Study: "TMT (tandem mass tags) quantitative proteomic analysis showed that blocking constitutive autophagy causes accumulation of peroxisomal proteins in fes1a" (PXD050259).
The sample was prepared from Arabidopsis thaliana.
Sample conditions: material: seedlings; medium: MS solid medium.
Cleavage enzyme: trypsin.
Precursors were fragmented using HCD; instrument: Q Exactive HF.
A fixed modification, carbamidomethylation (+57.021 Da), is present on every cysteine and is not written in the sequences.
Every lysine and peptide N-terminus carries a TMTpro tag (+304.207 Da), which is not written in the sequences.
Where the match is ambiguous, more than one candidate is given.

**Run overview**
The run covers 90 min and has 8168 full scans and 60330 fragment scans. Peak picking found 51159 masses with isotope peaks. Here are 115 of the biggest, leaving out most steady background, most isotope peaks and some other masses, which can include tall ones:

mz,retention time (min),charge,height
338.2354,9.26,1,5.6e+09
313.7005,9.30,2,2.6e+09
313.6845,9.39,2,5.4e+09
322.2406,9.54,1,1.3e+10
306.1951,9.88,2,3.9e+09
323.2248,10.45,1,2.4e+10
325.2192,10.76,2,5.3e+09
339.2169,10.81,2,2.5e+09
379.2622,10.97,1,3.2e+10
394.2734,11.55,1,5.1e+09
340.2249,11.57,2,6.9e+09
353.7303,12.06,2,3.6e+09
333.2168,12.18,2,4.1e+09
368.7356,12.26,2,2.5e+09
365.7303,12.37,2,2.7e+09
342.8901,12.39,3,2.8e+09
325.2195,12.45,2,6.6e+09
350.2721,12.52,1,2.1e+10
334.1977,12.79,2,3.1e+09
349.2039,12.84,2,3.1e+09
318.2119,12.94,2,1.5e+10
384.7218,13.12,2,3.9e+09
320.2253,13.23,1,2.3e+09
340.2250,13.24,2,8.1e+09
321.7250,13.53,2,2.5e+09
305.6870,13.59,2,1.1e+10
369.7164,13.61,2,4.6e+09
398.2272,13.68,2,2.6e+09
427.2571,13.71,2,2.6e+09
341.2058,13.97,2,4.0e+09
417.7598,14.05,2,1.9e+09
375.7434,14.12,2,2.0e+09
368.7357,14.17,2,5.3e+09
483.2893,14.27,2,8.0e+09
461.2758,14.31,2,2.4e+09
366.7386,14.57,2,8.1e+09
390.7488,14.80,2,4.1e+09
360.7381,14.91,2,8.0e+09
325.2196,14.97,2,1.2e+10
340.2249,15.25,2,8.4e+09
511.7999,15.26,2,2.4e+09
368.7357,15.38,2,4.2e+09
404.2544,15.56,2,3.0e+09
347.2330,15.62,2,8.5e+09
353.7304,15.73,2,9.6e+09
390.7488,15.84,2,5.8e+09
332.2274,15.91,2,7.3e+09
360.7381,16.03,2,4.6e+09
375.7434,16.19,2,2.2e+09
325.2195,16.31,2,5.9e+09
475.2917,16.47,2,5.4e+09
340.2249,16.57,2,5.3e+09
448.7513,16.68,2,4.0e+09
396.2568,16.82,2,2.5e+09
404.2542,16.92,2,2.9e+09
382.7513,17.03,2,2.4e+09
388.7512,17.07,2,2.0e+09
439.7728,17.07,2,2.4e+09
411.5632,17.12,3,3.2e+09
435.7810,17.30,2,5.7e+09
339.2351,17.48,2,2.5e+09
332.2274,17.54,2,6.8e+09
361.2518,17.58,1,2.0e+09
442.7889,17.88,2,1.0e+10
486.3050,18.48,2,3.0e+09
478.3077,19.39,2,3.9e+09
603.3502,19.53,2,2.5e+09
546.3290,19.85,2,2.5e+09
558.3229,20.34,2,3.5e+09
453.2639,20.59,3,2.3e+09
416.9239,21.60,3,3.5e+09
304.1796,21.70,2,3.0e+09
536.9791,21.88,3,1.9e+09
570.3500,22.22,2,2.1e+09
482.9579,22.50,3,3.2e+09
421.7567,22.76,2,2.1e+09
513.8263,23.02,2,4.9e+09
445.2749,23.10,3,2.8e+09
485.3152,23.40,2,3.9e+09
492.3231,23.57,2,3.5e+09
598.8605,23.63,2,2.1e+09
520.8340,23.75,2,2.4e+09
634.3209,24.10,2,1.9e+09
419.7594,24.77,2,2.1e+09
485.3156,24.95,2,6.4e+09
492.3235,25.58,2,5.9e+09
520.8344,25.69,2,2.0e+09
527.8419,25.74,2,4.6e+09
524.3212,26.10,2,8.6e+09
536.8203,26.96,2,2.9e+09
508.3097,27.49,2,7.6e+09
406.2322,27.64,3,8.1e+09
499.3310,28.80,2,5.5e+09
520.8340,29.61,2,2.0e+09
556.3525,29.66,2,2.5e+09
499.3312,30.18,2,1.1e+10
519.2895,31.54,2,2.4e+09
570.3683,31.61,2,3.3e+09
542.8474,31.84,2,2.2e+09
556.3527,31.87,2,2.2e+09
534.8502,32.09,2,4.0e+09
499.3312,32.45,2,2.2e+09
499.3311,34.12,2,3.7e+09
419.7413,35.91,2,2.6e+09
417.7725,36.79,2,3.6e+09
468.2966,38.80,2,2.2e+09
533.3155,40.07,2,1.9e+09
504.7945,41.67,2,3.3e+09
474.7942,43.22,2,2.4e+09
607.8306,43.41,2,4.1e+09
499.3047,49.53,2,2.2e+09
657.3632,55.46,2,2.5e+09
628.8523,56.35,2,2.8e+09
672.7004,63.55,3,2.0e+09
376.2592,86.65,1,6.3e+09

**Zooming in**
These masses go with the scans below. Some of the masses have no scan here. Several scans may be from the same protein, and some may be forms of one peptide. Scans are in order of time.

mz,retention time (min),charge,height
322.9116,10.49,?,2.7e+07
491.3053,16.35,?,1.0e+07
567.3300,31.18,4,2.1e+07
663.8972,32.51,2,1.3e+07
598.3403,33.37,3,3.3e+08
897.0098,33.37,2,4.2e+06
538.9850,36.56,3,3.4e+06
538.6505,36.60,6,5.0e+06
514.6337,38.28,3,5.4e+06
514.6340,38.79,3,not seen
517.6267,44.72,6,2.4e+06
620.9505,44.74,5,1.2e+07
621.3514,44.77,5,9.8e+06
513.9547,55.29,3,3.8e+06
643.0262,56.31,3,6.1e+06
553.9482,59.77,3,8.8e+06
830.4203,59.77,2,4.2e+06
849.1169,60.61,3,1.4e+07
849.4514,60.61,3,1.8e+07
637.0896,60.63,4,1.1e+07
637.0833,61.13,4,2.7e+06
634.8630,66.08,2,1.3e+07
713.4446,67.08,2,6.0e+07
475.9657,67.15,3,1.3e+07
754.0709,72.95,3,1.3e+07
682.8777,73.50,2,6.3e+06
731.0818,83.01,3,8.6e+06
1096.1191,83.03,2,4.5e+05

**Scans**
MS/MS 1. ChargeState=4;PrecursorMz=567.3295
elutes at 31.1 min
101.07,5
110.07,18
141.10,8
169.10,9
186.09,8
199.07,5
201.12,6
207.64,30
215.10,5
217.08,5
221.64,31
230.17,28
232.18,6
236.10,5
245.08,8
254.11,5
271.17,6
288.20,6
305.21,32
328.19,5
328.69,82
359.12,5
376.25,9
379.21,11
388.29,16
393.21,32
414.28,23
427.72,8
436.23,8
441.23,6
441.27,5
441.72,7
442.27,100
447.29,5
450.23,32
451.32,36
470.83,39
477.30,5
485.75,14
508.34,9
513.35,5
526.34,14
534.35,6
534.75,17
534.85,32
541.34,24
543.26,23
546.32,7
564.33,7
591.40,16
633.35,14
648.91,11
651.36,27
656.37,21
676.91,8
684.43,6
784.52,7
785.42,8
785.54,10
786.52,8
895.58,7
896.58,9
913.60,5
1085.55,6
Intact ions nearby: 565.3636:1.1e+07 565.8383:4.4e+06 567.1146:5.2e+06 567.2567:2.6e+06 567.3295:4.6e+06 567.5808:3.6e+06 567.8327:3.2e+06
Putative IDs:
1. HVDENADIQGKK: near certain, 99%
From: Calcium-transporting ATPase 4, endoplasmic reticulum-type (ECA4, Q9XES1) (or a close relative)
Explained peaks:
Q immonium 101.07
H immonium 110.07
int. NA 186.09
int. VD 215.10
int. DE-CO 217.08
b(1)++ 221.64
int. DE 245.08
b(2)++ 271.17
cleaved tag 305.21
b(3)++ 328.69
int. DEN 359.12
b(4)++ 393.21
a(1) 414.28
b(5)-H2O++ 441.23
b(5)-NH3++ 441.72
b(1) 442.27
b(5)++ 450.23
y(1) 451.32
y(3)++ 470.83
b(6)++ 485.75
a(2) 513.35
y(4)-NH3++ 526.34
b(7)-NH3++ 534.75
y(4)++ 534.85
b(2) 541.34
b(7)++ 543.26
y(5)++ 591.40
y(6)++ 648.91
b(3) 656.37
y(7)++ 684.43

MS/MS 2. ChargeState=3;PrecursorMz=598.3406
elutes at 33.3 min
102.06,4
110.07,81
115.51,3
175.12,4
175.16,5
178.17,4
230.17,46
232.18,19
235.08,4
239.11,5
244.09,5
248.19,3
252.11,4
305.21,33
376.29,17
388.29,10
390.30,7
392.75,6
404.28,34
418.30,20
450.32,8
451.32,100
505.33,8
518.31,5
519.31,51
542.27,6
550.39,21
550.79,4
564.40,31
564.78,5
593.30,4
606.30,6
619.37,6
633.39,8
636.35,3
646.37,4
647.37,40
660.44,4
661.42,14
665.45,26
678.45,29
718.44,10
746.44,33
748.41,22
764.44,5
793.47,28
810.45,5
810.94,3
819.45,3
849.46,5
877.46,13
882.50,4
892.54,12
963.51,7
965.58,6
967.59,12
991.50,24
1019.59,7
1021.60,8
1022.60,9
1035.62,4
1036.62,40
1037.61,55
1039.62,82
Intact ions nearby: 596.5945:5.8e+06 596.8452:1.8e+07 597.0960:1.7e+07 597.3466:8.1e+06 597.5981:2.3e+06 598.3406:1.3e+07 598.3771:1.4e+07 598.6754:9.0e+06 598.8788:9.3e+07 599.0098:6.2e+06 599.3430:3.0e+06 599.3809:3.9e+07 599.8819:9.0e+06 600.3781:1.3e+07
Putative IDs:
1. LSQDENHTIK: near certain, 99%
From: Serine--glyoxylate aminotransferase (AGT1, Q56YA5)
Explained peaks:
E immonium 102.06
H immonium 110.07
cleaved tag 305.21
a(1) 390.30
y(4)-H2O++ 392.75
b(1) 418.30
y(1) 451.32
b(2) 505.33
y(2) 564.40
b(7)++ 564.78
b(8)-H2O++ 606.30
b(3) 633.39
y(3) 665.45
b(4) 748.41
a(5) 849.46
b(5) 877.46
a(6) 963.51
b(6) 991.50

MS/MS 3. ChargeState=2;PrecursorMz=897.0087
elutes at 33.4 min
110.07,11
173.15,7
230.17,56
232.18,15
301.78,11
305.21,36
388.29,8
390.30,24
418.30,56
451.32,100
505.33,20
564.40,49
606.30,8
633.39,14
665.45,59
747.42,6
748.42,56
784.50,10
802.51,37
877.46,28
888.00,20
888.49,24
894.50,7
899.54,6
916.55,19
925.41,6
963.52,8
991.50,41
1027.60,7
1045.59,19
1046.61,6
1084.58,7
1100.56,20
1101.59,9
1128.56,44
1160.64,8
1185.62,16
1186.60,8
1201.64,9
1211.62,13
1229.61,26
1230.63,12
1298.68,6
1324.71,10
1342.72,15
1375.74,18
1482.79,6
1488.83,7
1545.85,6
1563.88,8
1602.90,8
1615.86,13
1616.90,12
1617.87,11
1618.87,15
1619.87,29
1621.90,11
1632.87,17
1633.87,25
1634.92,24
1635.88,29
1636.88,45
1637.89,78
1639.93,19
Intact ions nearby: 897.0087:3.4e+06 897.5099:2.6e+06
The same neutral mass as scan 2, in a different charge state and at about the same time. Shared peaks include scan 2's b(2), b(3), b(4), b(5), b(6), y(1), y(2) and y(3).
Putative IDs:
1. LSQDENHTIK: near certain, 99%
From: Serine--glyoxylate aminotransferase (AGT1, Q56YA5)
Explained peaks:
H immonium 110.07
cleaved tag 305.21
a(1) 390.30
b(1) 418.30
y(1) 451.32
b(2) 505.33
y(2) 564.40
b(8)-H2O++ 606.30
b(3) 633.39
y(3) 665.45
b(4) 748.42
y(4)-H2O 784.50
y(4) 802.51
b(5) 877.46
precursor-H2O++ 888.00
precursor-NH3++ 888.49
y(5) 916.55
b(6) 991.50
y(6) 1045.59
a(7) 1100.56
b(7) 1128.56
b(8) 1229.61

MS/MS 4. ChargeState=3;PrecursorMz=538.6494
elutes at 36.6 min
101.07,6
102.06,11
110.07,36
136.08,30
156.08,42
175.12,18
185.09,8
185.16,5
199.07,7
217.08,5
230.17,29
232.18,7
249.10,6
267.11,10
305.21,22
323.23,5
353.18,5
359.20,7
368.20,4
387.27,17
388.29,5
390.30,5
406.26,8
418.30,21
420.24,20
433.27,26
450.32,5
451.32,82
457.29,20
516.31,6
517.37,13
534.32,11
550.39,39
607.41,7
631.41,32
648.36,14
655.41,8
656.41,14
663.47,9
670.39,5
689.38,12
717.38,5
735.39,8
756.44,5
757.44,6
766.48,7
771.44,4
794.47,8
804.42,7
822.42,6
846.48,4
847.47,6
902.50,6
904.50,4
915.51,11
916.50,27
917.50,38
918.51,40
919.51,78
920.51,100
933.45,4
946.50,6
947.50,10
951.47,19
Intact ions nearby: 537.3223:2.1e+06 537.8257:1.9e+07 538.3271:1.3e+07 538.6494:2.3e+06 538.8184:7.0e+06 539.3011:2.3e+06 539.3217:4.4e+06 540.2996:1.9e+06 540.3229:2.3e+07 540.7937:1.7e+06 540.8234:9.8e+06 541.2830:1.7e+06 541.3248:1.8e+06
Putative IDs:
1. QTNSSELVK: near certain, 99%
From: Calcium-transporting ATPase 4, endoplasmic reticulum-type (ECA4, Q9XES1)
Explained peaks:
Q immonium 101.07
E immonium 102.06
cleaved tag 305.21
b(1) 433.27
y(1) 451.32
b(2)-H2O 516.31
b(2) 534.32
y(2) 550.39
b(3) 648.36
y(3) 663.47
b(4)-H2O 717.38
b(4) 735.39
b(5)-H2O 804.42
b(5) 822.42
b(6)-H2O 933.45
b(6) 951.47

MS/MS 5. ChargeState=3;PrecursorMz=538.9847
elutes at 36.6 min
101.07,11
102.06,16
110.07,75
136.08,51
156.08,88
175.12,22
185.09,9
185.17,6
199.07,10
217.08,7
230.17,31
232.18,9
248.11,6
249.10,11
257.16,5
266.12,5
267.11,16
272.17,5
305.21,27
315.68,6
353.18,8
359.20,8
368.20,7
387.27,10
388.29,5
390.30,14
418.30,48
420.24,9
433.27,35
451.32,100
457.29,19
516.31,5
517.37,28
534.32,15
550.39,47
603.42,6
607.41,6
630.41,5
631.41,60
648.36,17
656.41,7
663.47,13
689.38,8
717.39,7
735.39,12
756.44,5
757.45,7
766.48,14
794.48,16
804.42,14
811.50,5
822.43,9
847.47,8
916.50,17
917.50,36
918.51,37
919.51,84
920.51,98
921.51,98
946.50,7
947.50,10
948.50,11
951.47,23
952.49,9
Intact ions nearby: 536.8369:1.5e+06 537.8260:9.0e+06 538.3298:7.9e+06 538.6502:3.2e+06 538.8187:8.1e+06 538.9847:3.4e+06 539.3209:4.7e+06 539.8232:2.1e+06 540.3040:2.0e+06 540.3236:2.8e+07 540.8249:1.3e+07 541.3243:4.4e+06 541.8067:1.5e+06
Putative IDs:
1. QTNSSELVK via the M+1 peak: near certain, 99%
From: Calcium-transporting ATPase 4, endoplasmic reticulum-type (ECA4, Q9XES1)
Explained peaks:
Q immonium 101.07
E immonium 102.06
cleaved tag 305.21
b(1) 433.27
y(1) 451.32
b(2)-H2O 516.31
b(2) 534.32
y(2) 550.39
b(3) 648.36
y(3) 663.47
b(4)-H2O 717.39
b(4) 735.39
b(5)-H2O 804.42
b(5) 822.43
b(6) 951.47

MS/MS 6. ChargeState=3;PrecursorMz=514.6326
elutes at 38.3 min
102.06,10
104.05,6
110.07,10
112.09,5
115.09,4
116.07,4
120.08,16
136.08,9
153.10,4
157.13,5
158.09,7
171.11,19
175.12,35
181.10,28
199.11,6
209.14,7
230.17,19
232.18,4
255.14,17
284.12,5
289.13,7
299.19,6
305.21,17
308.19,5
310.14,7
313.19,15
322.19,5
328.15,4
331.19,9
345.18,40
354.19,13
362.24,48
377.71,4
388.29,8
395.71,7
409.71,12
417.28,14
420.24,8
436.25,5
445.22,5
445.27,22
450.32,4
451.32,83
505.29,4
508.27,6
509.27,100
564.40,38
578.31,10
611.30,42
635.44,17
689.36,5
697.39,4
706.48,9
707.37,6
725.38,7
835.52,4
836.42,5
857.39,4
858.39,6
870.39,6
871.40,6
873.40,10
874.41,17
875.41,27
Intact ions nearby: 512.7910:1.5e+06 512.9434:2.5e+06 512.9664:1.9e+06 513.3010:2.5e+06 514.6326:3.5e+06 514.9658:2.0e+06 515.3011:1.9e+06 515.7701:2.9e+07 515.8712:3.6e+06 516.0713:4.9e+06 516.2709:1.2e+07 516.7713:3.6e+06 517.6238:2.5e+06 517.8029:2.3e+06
Putative IDs:
1. GM[Oxidation]PTEAALK: near certain, 99%
From: Calcium-transporting ATPase 4, endoplasmic reticulum-type (ECA4, Q9XES1) (or a close relative)
Explained peaks:
E immonium 102.06
M immonium 104.05
cleaved tag 305.21
int. PTE-H2O 310.14
int. PTE 328.15
b(1) 362.24
b(2)-CH4SO 445.27
y(1) 451.32
b(2) 509.27
y(2) 564.40
y(3) 635.44
b(4)-H2O 689.36
y(4) 706.48
b(4) 707.37
y(5) 835.52

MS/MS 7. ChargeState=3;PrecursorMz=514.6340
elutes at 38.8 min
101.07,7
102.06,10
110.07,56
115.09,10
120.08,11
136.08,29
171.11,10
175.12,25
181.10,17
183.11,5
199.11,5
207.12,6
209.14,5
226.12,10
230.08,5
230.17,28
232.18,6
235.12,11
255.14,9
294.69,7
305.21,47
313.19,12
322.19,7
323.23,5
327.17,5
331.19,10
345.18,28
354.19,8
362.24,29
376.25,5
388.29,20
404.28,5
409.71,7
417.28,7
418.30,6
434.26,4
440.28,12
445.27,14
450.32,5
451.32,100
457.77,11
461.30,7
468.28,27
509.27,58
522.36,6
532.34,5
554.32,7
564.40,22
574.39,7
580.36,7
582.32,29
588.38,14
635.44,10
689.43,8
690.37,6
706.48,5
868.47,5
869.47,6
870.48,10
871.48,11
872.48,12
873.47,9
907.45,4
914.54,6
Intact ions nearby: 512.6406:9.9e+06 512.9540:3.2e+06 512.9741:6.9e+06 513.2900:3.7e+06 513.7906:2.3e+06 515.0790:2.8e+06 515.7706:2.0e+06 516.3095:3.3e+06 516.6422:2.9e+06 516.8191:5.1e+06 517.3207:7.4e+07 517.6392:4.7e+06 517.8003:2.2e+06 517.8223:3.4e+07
The same precursor as scan 6. Recurring here: scan 6's b(1), b(2), y(1), y(2), y(3) and y(4).
Putative IDs:
1. GM[Oxidation]PTEAALK: near certain, 99%
From: Calcium-transporting ATPase 4, endoplasmic reticulum-type (ECA4, Q9XES1) (or a close relative)
Explained peaks:
E immonium 102.06
cleaved tag 305.21
b(1) 362.24
b(2)-CH4SO 445.27
y(1) 451.32
b(2) 509.27
y(2) 564.40
y(8)-NH3++ 582.32
y(3) 635.44
y(4) 706.48
b(6) 907.45

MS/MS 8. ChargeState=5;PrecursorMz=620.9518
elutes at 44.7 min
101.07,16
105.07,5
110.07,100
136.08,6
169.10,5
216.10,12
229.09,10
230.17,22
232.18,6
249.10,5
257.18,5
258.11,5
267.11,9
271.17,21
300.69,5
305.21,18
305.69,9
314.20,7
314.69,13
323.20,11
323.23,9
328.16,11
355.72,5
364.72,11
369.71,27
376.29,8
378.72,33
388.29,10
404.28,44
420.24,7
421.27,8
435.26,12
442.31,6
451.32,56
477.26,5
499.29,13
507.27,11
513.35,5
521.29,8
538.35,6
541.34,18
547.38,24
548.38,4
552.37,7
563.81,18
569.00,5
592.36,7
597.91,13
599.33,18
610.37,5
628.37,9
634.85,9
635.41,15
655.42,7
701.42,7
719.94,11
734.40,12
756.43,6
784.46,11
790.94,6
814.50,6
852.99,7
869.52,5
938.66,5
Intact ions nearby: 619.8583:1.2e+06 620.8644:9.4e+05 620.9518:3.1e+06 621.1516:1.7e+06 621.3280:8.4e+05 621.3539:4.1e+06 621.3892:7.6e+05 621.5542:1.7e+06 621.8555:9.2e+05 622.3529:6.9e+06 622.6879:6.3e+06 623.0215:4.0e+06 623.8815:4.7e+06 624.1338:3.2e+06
Putative IDs:
1. VHSQIQEAAQHEEDTPLKK: near certain, 99%
From: Calcium-transporting ATPase 4, endoplasmic reticulum-type (ECA4, Q9XES1) (or a close relative)
Explained peaks:
Q immonium 101.07
H immonium 110.07
int. SQ 216.10
int. HE-H2O 249.10
int. QE 258.11
int. HE 267.11
b(2)++ 271.17
cleaved tag 305.21
b(3)-H2O++ 305.69
b(3)++ 314.69
b(4)-H2O++ 369.71
a(1) 376.29
b(4)++ 378.72
b(1) 404.28
b(5)++ 435.26
y(2)++ 442.31
y(1) 451.32
b(6)++ 499.29
a(2) 513.35
b(2) 541.34
y(4)++ 547.38
b(7)++ 563.81
y(9)+++ 569.00
y(5)++ 597.91
b(8)++ 599.33
b(3)-H2O 610.37
b(3) 628.37
b(9)++ 634.85
y(6)++ 655.42
y(7)++ 719.94
b(4) 756.43
y(8)++ 784.46
y(9)++ 852.99
b(5) 869.52

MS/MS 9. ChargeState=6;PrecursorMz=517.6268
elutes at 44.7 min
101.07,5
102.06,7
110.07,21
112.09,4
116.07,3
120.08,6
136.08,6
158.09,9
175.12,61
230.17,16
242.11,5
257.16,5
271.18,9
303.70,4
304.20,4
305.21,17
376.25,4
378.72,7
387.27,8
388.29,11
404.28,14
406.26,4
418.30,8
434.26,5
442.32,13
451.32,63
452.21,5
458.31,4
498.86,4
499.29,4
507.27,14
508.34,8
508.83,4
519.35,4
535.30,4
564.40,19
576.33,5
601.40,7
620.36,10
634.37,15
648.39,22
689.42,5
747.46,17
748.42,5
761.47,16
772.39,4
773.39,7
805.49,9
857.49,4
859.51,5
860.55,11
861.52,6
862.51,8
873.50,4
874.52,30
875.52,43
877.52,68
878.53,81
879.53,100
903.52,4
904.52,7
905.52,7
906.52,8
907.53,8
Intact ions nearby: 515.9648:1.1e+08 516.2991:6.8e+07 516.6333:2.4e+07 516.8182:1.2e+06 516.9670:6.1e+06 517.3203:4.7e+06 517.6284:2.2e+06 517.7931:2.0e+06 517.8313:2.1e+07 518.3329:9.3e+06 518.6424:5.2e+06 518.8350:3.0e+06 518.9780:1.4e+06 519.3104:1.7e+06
Same neutral mass as scan 8, in a different charge state and at about the same time. The peaks in common include scan 8's b(1), b(2)++, b(4)++, b(6)++, y(1) and y(2)++.
Putative IDs:
1. VHSQIQEAAQHEEDTPLKK: very likely, 90%
From: Calcium-transporting ATPase 4, endoplasmic reticulum-type (ECA4, Q9XES1) (or a close relative)
Explained peaks:
Q immonium 101.07
E immonium 102.06
H immonium 110.07
b(2)++ 271.18
cleaved tag 305.21
b(4)++ 378.72
b(1) 404.28
y(2)++ 442.32
y(1) 451.32
y(3)++ 498.86
b(6)++ 499.29

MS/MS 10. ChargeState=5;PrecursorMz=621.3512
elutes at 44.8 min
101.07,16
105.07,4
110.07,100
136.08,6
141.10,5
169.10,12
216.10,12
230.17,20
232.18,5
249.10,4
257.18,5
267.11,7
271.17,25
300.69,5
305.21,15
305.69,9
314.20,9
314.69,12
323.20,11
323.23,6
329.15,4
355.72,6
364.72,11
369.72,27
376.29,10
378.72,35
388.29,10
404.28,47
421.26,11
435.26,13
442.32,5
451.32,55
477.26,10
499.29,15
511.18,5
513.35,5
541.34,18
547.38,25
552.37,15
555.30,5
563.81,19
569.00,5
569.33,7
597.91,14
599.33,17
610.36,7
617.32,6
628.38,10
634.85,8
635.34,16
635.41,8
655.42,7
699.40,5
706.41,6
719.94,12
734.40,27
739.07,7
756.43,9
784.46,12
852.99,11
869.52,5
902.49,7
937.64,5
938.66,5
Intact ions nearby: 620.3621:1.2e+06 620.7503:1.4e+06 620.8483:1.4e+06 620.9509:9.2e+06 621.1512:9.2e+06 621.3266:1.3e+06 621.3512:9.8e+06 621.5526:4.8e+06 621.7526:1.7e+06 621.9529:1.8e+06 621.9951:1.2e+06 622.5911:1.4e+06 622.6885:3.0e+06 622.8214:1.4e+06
Putative IDs:
1. VHSQIQEAAQHEEDTPLKK via the M+2 peak: near certain, 98%
From: Calcium-transporting ATPase 4, endoplasmic reticulum-type (ECA4, Q9XES1) (or a close relative)
Explained peaks:
Q immonium 101.07
H immonium 110.07
int. SQ 216.10
int. HE-H2O 249.10
int. HE 267.11
b(2)++ 271.17
cleaved tag 305.21
b(3)-H2O++ 305.69
b(3)++ 314.69
int. QEA 329.15
b(4)-H2O++ 369.72
a(1) 376.29
b(4)++ 378.72
b(1) 404.28
b(5)++ 435.26
y(2)++ 442.32
y(1) 451.32
b(6)++ 499.29
int. HEED 511.18
a(2) 513.35
b(2) 541.34
y(4)++ 547.38
b(7)-NH3++ 555.30
b(7)++ 563.81
y(9)+++ 569.00
y(9)+++ 13C 569.33
y(5)++ 597.91
b(8)++ 599.33
b(3)-H2O 610.36
b(3) 628.38
b(9)++ 634.85
y(6)++ 655.42
y(7)++ 719.94
b(4) 756.43
y(8)++ 784.46
y(9)++ 852.99
b(5) 869.52

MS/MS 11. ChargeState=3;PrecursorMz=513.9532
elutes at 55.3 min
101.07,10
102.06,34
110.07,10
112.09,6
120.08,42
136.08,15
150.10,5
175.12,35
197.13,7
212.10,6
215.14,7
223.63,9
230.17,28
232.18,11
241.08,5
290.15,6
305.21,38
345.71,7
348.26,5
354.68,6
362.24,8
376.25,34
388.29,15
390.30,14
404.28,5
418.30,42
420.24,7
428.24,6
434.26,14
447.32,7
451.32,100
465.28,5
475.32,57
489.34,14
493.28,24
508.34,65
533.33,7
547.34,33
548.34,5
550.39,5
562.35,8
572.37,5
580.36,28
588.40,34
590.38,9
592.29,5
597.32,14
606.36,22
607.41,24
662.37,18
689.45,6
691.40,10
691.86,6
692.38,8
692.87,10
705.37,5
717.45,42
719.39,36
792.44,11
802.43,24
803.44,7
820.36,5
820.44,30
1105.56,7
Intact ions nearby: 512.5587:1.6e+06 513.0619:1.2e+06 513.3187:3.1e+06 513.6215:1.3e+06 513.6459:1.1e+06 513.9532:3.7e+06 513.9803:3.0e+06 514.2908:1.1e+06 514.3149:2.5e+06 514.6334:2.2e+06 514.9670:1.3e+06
Putative IDs:
1. IATLEFDRDR: near certain, 99%
From: Calcium-transporting ATPase 4, endoplasmic reticulum-type (ECA4, Q9XES1) (or a close relative)
Explained peaks:
E immonium 102.06
R-NH3 immonium 112.09
F immonium 120.08
y(1) 175.12
y(3)++ 223.63
y(2) 290.15
cleaved tag 305.21
y(5)++ 354.68
a(1) 390.30
b(1) 418.30
y(3)-H2O 428.24
b(2) 489.34
b(3)-H2O 572.37
b(3) 590.38
y(6)-NH3 820.36

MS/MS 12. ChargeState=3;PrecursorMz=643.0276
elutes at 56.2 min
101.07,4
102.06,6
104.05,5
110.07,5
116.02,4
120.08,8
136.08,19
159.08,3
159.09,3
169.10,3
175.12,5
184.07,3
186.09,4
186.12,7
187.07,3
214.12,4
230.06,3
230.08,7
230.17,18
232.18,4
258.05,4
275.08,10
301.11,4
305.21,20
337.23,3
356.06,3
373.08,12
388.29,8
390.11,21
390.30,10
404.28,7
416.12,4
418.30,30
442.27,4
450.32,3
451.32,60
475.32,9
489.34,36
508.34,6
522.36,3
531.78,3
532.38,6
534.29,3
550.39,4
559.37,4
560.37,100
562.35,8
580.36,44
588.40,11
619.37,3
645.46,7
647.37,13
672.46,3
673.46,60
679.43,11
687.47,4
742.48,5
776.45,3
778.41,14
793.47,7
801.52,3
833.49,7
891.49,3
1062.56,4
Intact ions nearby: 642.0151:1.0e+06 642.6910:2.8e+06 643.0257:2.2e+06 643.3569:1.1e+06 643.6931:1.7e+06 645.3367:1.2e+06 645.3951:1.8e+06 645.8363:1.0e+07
Putative IDs:
1. IAAICNDANVEK via the M+1 peak: near certain, 99%
From: Calcium-transporting ATPase 4, endoplasmic reticulum-type (ECA4, Q9XES1)
Explained peaks:
E immonium 102.06
int. DA-CO 159.08
int. AN 186.09
int. NV-CO 186.12
int. DA 187.07
int. NV 214.12
int. ND 230.08
int. CN 275.08
int. NDA 301.11
cleaved tag 305.21
int. CND 390.11
a(1) 390.30
b(1) 418.30
y(1) 451.32
b(2) 489.34
a(3) 532.38
b(3) 560.37
y(2)-H2O 562.35
y(2) 580.36
a(4) 645.46
b(4) 673.46
y(3) 679.43
y(4)-NH3 776.45
y(4) 793.47
b(5) 833.49
b(7) 1062.56

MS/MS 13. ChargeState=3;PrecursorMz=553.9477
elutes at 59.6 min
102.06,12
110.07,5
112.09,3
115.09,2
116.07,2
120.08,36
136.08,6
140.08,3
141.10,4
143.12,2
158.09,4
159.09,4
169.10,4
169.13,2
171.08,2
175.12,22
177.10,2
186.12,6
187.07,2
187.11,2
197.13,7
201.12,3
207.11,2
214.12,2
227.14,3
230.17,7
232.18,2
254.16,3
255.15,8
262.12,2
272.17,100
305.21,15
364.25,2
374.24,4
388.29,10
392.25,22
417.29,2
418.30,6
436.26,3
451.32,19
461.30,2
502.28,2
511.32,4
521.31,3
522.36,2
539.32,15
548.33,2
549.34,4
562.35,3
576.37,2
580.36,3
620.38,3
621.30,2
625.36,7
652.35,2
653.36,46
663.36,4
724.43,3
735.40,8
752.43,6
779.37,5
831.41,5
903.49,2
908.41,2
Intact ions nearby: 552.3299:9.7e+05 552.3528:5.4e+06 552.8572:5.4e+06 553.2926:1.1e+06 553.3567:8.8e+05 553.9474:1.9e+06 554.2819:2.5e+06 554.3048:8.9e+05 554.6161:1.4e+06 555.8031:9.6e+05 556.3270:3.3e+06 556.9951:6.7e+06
Putative IDs:
1. SFNVEGTSFDPR: near certain, 99%
From: Calcium-transporting ATPase 4, endoplasmic reticulum-type (ECA4, Q9XES1) (or a close relative)
Explained peaks:
E immonium 102.06
R-NH3 immonium 112.09
F immonium 120.08
y(1)-NH3 158.09
y(1) 175.12
int. NV-CO 186.12
int. EG 187.07
int. NV 214.12
y(2)-H2O 254.16
y(2)-NH3 255.15
int. FN 262.12
y(2) 272.17
cleaved tag 305.21
a(1) 364.25
b(1) 392.25
a(2) 511.32
b(2)-H2O 521.31
b(2) 539.32
y(5) 621.30
a(3) 625.36
b(3) 653.36
a(4) 724.43
b(4)-NH3 735.40
b(4) 752.43
y(7) 779.37
y(8) 908.41

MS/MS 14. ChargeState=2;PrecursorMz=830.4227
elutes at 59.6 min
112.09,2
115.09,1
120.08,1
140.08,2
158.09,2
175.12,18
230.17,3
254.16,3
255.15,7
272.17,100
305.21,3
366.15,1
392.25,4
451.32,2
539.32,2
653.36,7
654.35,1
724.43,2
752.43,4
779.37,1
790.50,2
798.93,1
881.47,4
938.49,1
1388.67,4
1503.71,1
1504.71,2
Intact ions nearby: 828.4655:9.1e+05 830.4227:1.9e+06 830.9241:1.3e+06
Same neutral mass as scan 13, in a different charge state and at about the same time. Shared peaks include that scan's b(1), b(2), b(3), b(4), y(1), y(2) and y(7).
Putative IDs:
1. SFNVEGTSFDPR: near certain, 99%
From: Calcium-transporting ATPase 4, endoplasmic reticulum-type (ECA4, Q9XES1) (or a close relative)
Explained peaks:
R-NH3 immonium 112.09
F immonium 120.08
y(1)-NH3 158.09
y(1) 175.12
y(2)-H2O 254.16
y(2)-NH3 255.15
y(2) 272.17
cleaved tag 305.21
b(1) 392.25
b(2) 539.32
b(3) 653.36
a(4) 724.43
b(4) 752.43
y(7) 779.37
b(5) 881.47
b(6) 938.49
b(10) 1388.67

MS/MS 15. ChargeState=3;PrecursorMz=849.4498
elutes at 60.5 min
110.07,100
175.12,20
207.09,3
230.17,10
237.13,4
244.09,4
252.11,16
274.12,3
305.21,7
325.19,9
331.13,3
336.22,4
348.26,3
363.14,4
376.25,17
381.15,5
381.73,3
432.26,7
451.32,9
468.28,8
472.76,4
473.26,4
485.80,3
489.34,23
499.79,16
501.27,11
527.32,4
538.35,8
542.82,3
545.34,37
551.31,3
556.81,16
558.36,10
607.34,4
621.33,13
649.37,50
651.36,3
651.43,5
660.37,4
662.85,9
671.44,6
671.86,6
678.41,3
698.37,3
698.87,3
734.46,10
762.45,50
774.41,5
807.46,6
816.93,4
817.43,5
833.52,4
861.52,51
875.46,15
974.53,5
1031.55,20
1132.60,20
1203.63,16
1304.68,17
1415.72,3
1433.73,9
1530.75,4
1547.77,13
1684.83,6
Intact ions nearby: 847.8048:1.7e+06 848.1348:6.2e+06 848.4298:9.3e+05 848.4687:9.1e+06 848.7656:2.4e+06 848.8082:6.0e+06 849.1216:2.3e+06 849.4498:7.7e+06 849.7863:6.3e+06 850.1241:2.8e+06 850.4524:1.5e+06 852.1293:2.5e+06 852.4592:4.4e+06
Putative IDs:
1. AICIVHNETATGVTNDISAVR via the M+1 peak: near certain, 99%
From: Serine--glyoxylate aminotransferase (AGT1, Q56YA5)
Explained peaks:
H immonium 110.07
y(1) 175.12
int. VH 237.13
int. NE 244.09
int. HN 252.11
int. IC 274.12
cleaved tag 305.21
int. TND 331.13
a(1) 348.26
int. HNE-H2O 363.14
b(1) 376.25
int. HNE 381.15
y(4) 432.26
b(2) 489.34
b(6)++ 499.79
y(5) 545.34
b(7)++ 556.81
b(8)++ 621.33
b(3) 649.37
y(6) 660.37
b(9)-H2O++ 662.85
b(9)++ 671.86
b(10)-H2O++ 698.37
b(10)-NH3++ 698.87
a(4) 734.46
b(4) 762.45
y(7) 774.41
a(5) 833.52
b(5) 861.52
y(8) 875.46
y(9) 974.53
y(10) 1031.55
y(11) 1132.60
y(12) 1203.63
y(13) 1304.68
y(14)-H2O 1415.72
y(14) 1433.73
y(15)-NH3 1530.75
y(15) 1547.77
y(16) 1684.83

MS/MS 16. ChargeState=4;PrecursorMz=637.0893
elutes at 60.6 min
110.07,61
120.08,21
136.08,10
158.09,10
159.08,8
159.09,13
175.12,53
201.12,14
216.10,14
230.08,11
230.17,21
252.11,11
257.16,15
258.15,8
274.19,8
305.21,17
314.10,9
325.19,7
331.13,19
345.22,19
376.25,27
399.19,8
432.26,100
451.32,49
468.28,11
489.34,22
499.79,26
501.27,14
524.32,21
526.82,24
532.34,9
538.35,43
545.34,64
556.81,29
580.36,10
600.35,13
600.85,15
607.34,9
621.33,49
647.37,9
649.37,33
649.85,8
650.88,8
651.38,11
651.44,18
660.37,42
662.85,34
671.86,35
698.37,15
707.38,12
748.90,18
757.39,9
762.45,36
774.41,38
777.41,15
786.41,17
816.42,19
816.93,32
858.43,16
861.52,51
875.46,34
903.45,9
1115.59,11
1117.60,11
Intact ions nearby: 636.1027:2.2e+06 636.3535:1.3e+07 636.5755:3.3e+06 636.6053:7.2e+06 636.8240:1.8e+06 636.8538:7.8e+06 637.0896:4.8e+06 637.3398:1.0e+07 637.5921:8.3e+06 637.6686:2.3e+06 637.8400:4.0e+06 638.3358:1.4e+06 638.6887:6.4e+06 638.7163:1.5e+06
Putative IDs:
1. AICIVHNETATGVTNDISAVR: near certain, 99%
From: Serine--glyoxylate aminotransferase (AGT1, Q56YA5)
Explained peaks:
H immonium 110.07
y(1)-NH3 158.09
int. TG 159.08
y(1) 175.12
int. VT 201.12
int. TN 216.10
int. ND 230.08
int. HN 252.11
y(2)-NH3 257.16
int. TGV 258.15
y(2) 274.19
cleaved tag 305.21
int. TND 331.13
y(3) 345.22
b(1) 376.25
y(4) 432.26
b(2) 489.34
b(6)++ 499.79
y(5) 545.34
b(7)++ 556.81
b(8)++ 621.33
b(3) 649.37
y(6) 660.37
b(9)-H2O++ 662.85
b(9)++ 671.86
b(10)-H2O++ 698.37
b(10)++ 707.38
b(11)-H2O++ 748.90
y(7)-NH3 757.39
b(4) 762.45
y(7) 774.41
b(12)-H2O++ 777.41
b(12)++ 786.41
y(8)-NH3 858.43
b(5) 861.52
y(8) 875.46

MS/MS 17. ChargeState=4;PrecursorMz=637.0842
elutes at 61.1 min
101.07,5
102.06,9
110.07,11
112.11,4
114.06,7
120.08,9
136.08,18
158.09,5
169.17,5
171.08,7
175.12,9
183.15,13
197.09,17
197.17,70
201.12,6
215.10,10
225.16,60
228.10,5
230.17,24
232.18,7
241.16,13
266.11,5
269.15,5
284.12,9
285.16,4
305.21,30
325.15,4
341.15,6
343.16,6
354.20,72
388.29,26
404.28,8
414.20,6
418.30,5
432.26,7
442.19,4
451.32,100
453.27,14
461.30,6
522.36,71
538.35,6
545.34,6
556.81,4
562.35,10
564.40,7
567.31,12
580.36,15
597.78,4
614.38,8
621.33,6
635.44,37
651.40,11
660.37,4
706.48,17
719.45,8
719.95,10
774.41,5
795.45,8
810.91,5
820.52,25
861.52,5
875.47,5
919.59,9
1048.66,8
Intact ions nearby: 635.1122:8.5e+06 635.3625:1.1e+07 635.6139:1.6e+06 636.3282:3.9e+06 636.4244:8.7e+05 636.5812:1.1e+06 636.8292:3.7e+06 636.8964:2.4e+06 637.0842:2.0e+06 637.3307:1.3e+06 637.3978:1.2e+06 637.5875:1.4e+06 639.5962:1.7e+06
The same precursor as scan 16. The peaks in common include that scan's b(5), b(7)++, b(8)++, y(1), y(4), y(5), y(6) and y(7).
Putative IDs:
1. AICIVHNETATGVTNDISAVR: very likely, 90%
From: Serine--glyoxylate aminotransferase (AGT1, Q56YA5)
Explained peaks:
E immonium 102.06
H immonium 110.07
y(1)-NH3 158.09
y(1) 175.12
cleaved tag 305.21
y(4) 432.26
y(5) 545.34
b(7)++ 556.81
b(8)++ 621.33
y(6) 660.37
y(7) 774.41
b(5) 861.52

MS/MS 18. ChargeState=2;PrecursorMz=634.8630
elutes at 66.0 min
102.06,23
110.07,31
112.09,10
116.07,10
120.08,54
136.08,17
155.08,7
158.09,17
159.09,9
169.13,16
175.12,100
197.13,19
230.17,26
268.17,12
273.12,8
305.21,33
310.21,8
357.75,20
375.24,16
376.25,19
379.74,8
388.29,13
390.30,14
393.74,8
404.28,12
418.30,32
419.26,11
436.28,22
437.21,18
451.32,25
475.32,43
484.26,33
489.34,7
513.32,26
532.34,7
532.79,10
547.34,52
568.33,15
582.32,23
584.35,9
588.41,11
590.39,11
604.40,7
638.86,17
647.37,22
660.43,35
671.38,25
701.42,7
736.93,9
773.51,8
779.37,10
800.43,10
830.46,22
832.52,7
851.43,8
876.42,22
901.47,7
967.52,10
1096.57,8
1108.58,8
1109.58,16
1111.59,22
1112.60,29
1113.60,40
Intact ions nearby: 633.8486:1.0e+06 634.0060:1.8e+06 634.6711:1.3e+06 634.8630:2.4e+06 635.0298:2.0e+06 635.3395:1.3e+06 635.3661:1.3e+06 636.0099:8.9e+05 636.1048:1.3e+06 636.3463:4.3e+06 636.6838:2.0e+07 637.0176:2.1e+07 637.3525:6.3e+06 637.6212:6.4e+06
Relative to scan 11, the neutral mass is about 271.13 Da lighter. Shared peaks include that scan's b(1), b(2), b(3) and y(1).
Putative IDs:
1. IATLEFDR: very likely, 95%
From: Calcium-transporting ATPase 4, endoplasmic reticulum-type (ECA4, Q9XES1) (or a close relative)
Explained peaks:
E immonium 102.06
R-NH3 immonium 112.09
F immonium 120.08
y(1)-NH3 158.09
y(1) 175.12
y(2)-NH3 273.12
cleaved tag 305.21
a(1) 390.30
b(1) 418.30
y(3) 437.21
b(2) 489.34
b(3) 590.39
b(5) 832.52
y(7) 851.43
Another precursor seems to contribute: LEILGGNTESAPVAAR, charge 3, m/z 634.69; its peaks: y(5) 513.32, b(2) 547.34, y(6) 584.35, b(3) 660.43, y(7) 671.38, b(4) 773.51, y(8) 800.43, y(9) 901.47

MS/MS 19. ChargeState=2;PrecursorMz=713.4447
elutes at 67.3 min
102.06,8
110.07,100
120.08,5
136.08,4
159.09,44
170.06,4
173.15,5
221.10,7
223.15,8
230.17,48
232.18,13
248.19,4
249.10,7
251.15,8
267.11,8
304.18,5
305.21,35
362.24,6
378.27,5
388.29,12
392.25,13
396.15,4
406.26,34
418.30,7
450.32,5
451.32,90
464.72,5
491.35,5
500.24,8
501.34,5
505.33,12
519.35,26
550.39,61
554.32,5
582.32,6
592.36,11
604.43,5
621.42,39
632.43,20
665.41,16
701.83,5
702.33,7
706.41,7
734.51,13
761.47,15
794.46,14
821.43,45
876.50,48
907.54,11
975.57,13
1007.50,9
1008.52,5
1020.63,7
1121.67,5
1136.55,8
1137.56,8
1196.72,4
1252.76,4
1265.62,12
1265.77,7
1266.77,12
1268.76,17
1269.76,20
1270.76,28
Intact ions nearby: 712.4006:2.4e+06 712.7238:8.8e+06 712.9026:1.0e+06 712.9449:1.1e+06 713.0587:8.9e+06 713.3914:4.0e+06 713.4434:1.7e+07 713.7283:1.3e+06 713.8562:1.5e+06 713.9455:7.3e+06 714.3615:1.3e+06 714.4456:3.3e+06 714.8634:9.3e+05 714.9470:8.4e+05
Putative IDs:
1. TLLEDVK: near certain, 99%
From: Serine--glyoxylate aminotransferase (AGT1, Q56YA5)
Explained peaks:
E immonium 102.06
cleaved tag 305.21
a(1) 378.27
b(1) 406.26
y(1) 451.32
a(2) 491.35
b(2)-H2O 501.34
b(2) 519.35
y(2) 550.39
a(3) 604.43
b(3) 632.43
y(3) 665.41
b(4) 761.47
y(4) 794.46
b(5) 876.50
y(5) 907.54
b(6) 975.57
y(6) 1020.63

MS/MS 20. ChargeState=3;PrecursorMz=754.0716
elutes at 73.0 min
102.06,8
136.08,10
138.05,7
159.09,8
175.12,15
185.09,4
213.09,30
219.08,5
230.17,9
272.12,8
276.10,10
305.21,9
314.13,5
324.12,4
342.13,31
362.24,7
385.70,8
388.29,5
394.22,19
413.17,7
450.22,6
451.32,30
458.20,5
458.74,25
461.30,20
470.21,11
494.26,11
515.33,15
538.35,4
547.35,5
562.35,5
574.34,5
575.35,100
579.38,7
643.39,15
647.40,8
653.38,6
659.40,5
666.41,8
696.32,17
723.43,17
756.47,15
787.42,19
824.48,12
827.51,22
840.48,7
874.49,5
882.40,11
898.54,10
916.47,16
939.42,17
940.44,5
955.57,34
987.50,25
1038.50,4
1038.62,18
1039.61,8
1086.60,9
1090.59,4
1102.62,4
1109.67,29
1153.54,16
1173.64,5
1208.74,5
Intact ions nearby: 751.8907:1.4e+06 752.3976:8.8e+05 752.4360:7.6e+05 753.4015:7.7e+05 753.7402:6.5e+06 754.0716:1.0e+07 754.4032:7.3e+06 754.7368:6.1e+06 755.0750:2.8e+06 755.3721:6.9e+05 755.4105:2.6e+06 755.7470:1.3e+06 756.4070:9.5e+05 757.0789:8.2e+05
Putative IDs:
1. M[Oxidation]DEWGVDVALTGSQK: very likely, 90%
From: Serine--glyoxylate aminotransferase (AGT1, Q56YA5)
Explained peaks:
E immonium 102.06
W immonium 159.09
cleaved tag 305.21
y(1) 451.32
y(2)-NH3 562.35
y(2) 579.38
y(3) 666.41
b(3) 696.32
y(4) 723.43
y(5) 824.48
b(4) 882.40
b(5) 939.42

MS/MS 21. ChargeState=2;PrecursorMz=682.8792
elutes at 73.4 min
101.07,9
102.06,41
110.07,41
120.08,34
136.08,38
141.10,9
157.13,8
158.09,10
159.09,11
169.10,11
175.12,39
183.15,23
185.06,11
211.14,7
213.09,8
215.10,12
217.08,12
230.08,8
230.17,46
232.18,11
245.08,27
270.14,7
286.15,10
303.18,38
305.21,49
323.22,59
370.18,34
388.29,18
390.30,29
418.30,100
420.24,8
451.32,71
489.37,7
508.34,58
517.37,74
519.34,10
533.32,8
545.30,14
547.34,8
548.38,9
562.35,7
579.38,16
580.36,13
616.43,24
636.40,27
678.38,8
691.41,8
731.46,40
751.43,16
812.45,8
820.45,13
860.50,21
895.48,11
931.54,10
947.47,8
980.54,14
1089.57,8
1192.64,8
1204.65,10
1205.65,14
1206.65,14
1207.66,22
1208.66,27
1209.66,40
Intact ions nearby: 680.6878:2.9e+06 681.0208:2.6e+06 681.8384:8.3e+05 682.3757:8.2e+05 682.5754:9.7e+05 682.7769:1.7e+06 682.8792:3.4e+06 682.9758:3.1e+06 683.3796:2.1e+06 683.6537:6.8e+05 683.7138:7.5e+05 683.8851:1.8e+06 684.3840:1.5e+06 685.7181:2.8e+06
Putative IDs:
1. LWSELEQR: near certain, 98%
From: Calcium-transporting ATPase 4, endoplasmic reticulum-type (ECA4, Q9XES1) (or a close relative)
Explained peaks:
Q immonium 101.07
E immonium 102.06
y(1)-NH3 158.09
W immonium 159.09
y(1) 175.12
y(2)-NH3 286.15
y(2) 303.18
cleaved tag 305.21
a(1) 390.30
b(1) 418.30
y(4) 545.30
b(3) 691.41
b(4) 820.45

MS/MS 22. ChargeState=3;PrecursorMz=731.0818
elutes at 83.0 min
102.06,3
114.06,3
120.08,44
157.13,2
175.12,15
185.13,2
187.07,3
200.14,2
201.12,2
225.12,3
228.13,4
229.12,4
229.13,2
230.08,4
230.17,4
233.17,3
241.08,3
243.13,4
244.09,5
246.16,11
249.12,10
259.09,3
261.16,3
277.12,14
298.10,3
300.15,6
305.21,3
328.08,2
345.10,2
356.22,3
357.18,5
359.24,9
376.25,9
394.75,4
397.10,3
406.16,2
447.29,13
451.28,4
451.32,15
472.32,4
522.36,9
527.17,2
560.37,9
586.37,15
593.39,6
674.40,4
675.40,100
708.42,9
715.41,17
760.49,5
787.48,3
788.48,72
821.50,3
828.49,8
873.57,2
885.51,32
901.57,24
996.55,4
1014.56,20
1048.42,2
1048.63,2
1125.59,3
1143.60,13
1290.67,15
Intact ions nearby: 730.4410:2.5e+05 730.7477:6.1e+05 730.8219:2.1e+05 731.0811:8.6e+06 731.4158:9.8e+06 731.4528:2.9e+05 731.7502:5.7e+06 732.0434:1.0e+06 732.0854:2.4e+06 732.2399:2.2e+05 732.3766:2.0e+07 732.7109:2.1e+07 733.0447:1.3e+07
Putative IDs:
1. AALDLIFEEGLENIIAR: near certain, 99%
From: Serine--glyoxylate aminotransferase (AGT1, Q56YA5)
Explained peaks:
E immonium 102.06
F immonium 120.08
int. AL-CO 157.13
y(1) 175.12
int. AL 185.13
int. EG 187.07
int. NI-CO 200.14
int. LD-CO 201.12
int. LE-H2O 225.12
int. NI 228.13
int. LD 229.12
y(2)-NH3 229.13
int. IF-CO 233.17
int. EE-H2O 241.08
int. LE 243.13
int. EN 244.09
y(2) 246.16
int. FE-CO 249.12
int. EE 259.09
int. IF 261.16
int. FE 277.12
int. ALD 300.15
cleaved tag 305.21
int. LEN 357.18
y(3) 359.24
b(1) 376.25
int. FEE 406.16
b(2) 447.29
y(4) 472.32
b(3) 560.37
y(5) 586.37
b(4) 675.40
y(6) 715.41
a(5) 760.49
b(5) 788.48
y(7) 828.49
a(6) 873.57
y(8) 885.51
b(6) 901.57
y(9)-H2O 996.55
y(9) 1014.56
b(7) 1048.63
y(10)-H2O 1125.59
y(10) 1143.60
y(11) 1290.67

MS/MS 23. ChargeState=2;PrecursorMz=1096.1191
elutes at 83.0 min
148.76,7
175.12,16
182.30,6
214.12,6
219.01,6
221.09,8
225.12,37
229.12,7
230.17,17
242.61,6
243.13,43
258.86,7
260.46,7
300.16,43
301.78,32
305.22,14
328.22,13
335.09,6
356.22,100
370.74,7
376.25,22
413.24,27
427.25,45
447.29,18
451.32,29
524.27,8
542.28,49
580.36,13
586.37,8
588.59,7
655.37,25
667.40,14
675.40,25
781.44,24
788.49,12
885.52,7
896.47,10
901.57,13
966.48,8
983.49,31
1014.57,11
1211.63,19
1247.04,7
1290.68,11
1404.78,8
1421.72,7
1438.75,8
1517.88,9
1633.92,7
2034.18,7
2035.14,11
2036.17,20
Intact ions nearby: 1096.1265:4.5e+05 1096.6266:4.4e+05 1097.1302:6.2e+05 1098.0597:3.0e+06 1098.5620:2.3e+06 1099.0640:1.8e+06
The same neutral mass as scan 22, at another charge and at about the same time. Shared peaks include that scan's b(4), b(5), b(6), y(1), y(5), y(8), y(9) and y(11).
Putative IDs:
1. AALDLIFEEGLENIIAR: near certain, 99%
From: Serine--glyoxylate aminotransferase (AGT1, Q56YA5)
Explained peaks:
y(1) 175.12
cleaved tag 305.22
b(1) 376.25
b(2) 447.29
y(5) 586.37
b(4) 675.40
b(5) 788.49
y(8) 885.52
b(6) 901.57
y(9) 1014.57
y(11) 1290.68

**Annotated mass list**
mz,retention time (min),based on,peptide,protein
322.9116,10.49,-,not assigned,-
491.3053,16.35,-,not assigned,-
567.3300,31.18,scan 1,HVDENADIQGKK,ECA4 (or a close relative)
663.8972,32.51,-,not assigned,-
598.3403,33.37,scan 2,LSQDENHTIK,AGT1
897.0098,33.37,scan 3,LSQDENHTIK,AGT1
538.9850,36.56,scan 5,QTNSSELVK via the M+1 peak,ECA4
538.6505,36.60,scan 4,QTNSSELVK,ECA4
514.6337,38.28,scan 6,GM[Oxidation]PTEAALK,ECA4 (or a close relative)
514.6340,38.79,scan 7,GM[Oxidation]PTEAALK,ECA4 (or a close relative)
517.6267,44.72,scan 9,VHSQIQEAAQHEEDTPLKK,ECA4 (or a close relative)
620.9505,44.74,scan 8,VHSQIQEAAQHEEDTPLKK,ECA4 (or a close relative)
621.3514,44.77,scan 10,VHSQIQEAAQHEEDTPLKK via the M+2 peak,ECA4 (or a close relative)
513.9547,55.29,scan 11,IATLEFDRDR,ECA4 (or a close relative)
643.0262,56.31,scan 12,IAAICNDANVEK via the M+1 peak,ECA4
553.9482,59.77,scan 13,SFNVEGTSFDPR,ECA4 (or a close relative)
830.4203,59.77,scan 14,SFNVEGTSFDPR,ECA4 (or a close relative)
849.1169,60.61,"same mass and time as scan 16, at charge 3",AICIVHNETATGVTNDISAVR,AGT1
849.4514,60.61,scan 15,AICIVHNETATGVTNDISAVR via the M+1 peak,AGT1
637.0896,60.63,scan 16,AICIVHNETATGVTNDISAVR,AGT1
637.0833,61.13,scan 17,AICIVHNETATGVTNDISAVR,AGT1
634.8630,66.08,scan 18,IATLEFDR,ECA4 (or a close relative)
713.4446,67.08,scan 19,TLLEDVK,AGT1
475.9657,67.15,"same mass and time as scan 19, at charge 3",TLLEDVK,AGT1
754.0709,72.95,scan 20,M[Oxidation]DEWGVDVALTGSQK,AGT1
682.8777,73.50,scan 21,LWSELEQR,ECA4 (or a close relative)
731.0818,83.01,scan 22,AALDLIFEEGLENIIAR,AGT1
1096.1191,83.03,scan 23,AALDLIFEEGLENIIAR,AGT1

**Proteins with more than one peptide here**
- Scans 1, 4, 5, 6, 7, 8, 9, 10, 11, 12, 13, 14, 18 and 21: 9 peptides of Calcium-transporting ATPase 4, endoplasmic reticulum-type (ECA4, Q9XES1). These scans cover residues 12-20, 217-228, 258-276, 410-421, 443-454, 463-471 and 498-515 of its 1061 residues. 7 of the peptides could also come from a close relative.
- Scans 2, 3, 15, 16, 17, 19, 20, 22 and 23: 5 peptides of Serine--glyoxylate aminotransferase (AGT1, Q56YA5). These scans cover residues 46-52, 130-160, 187-201 and 261-277 of its 401 residues.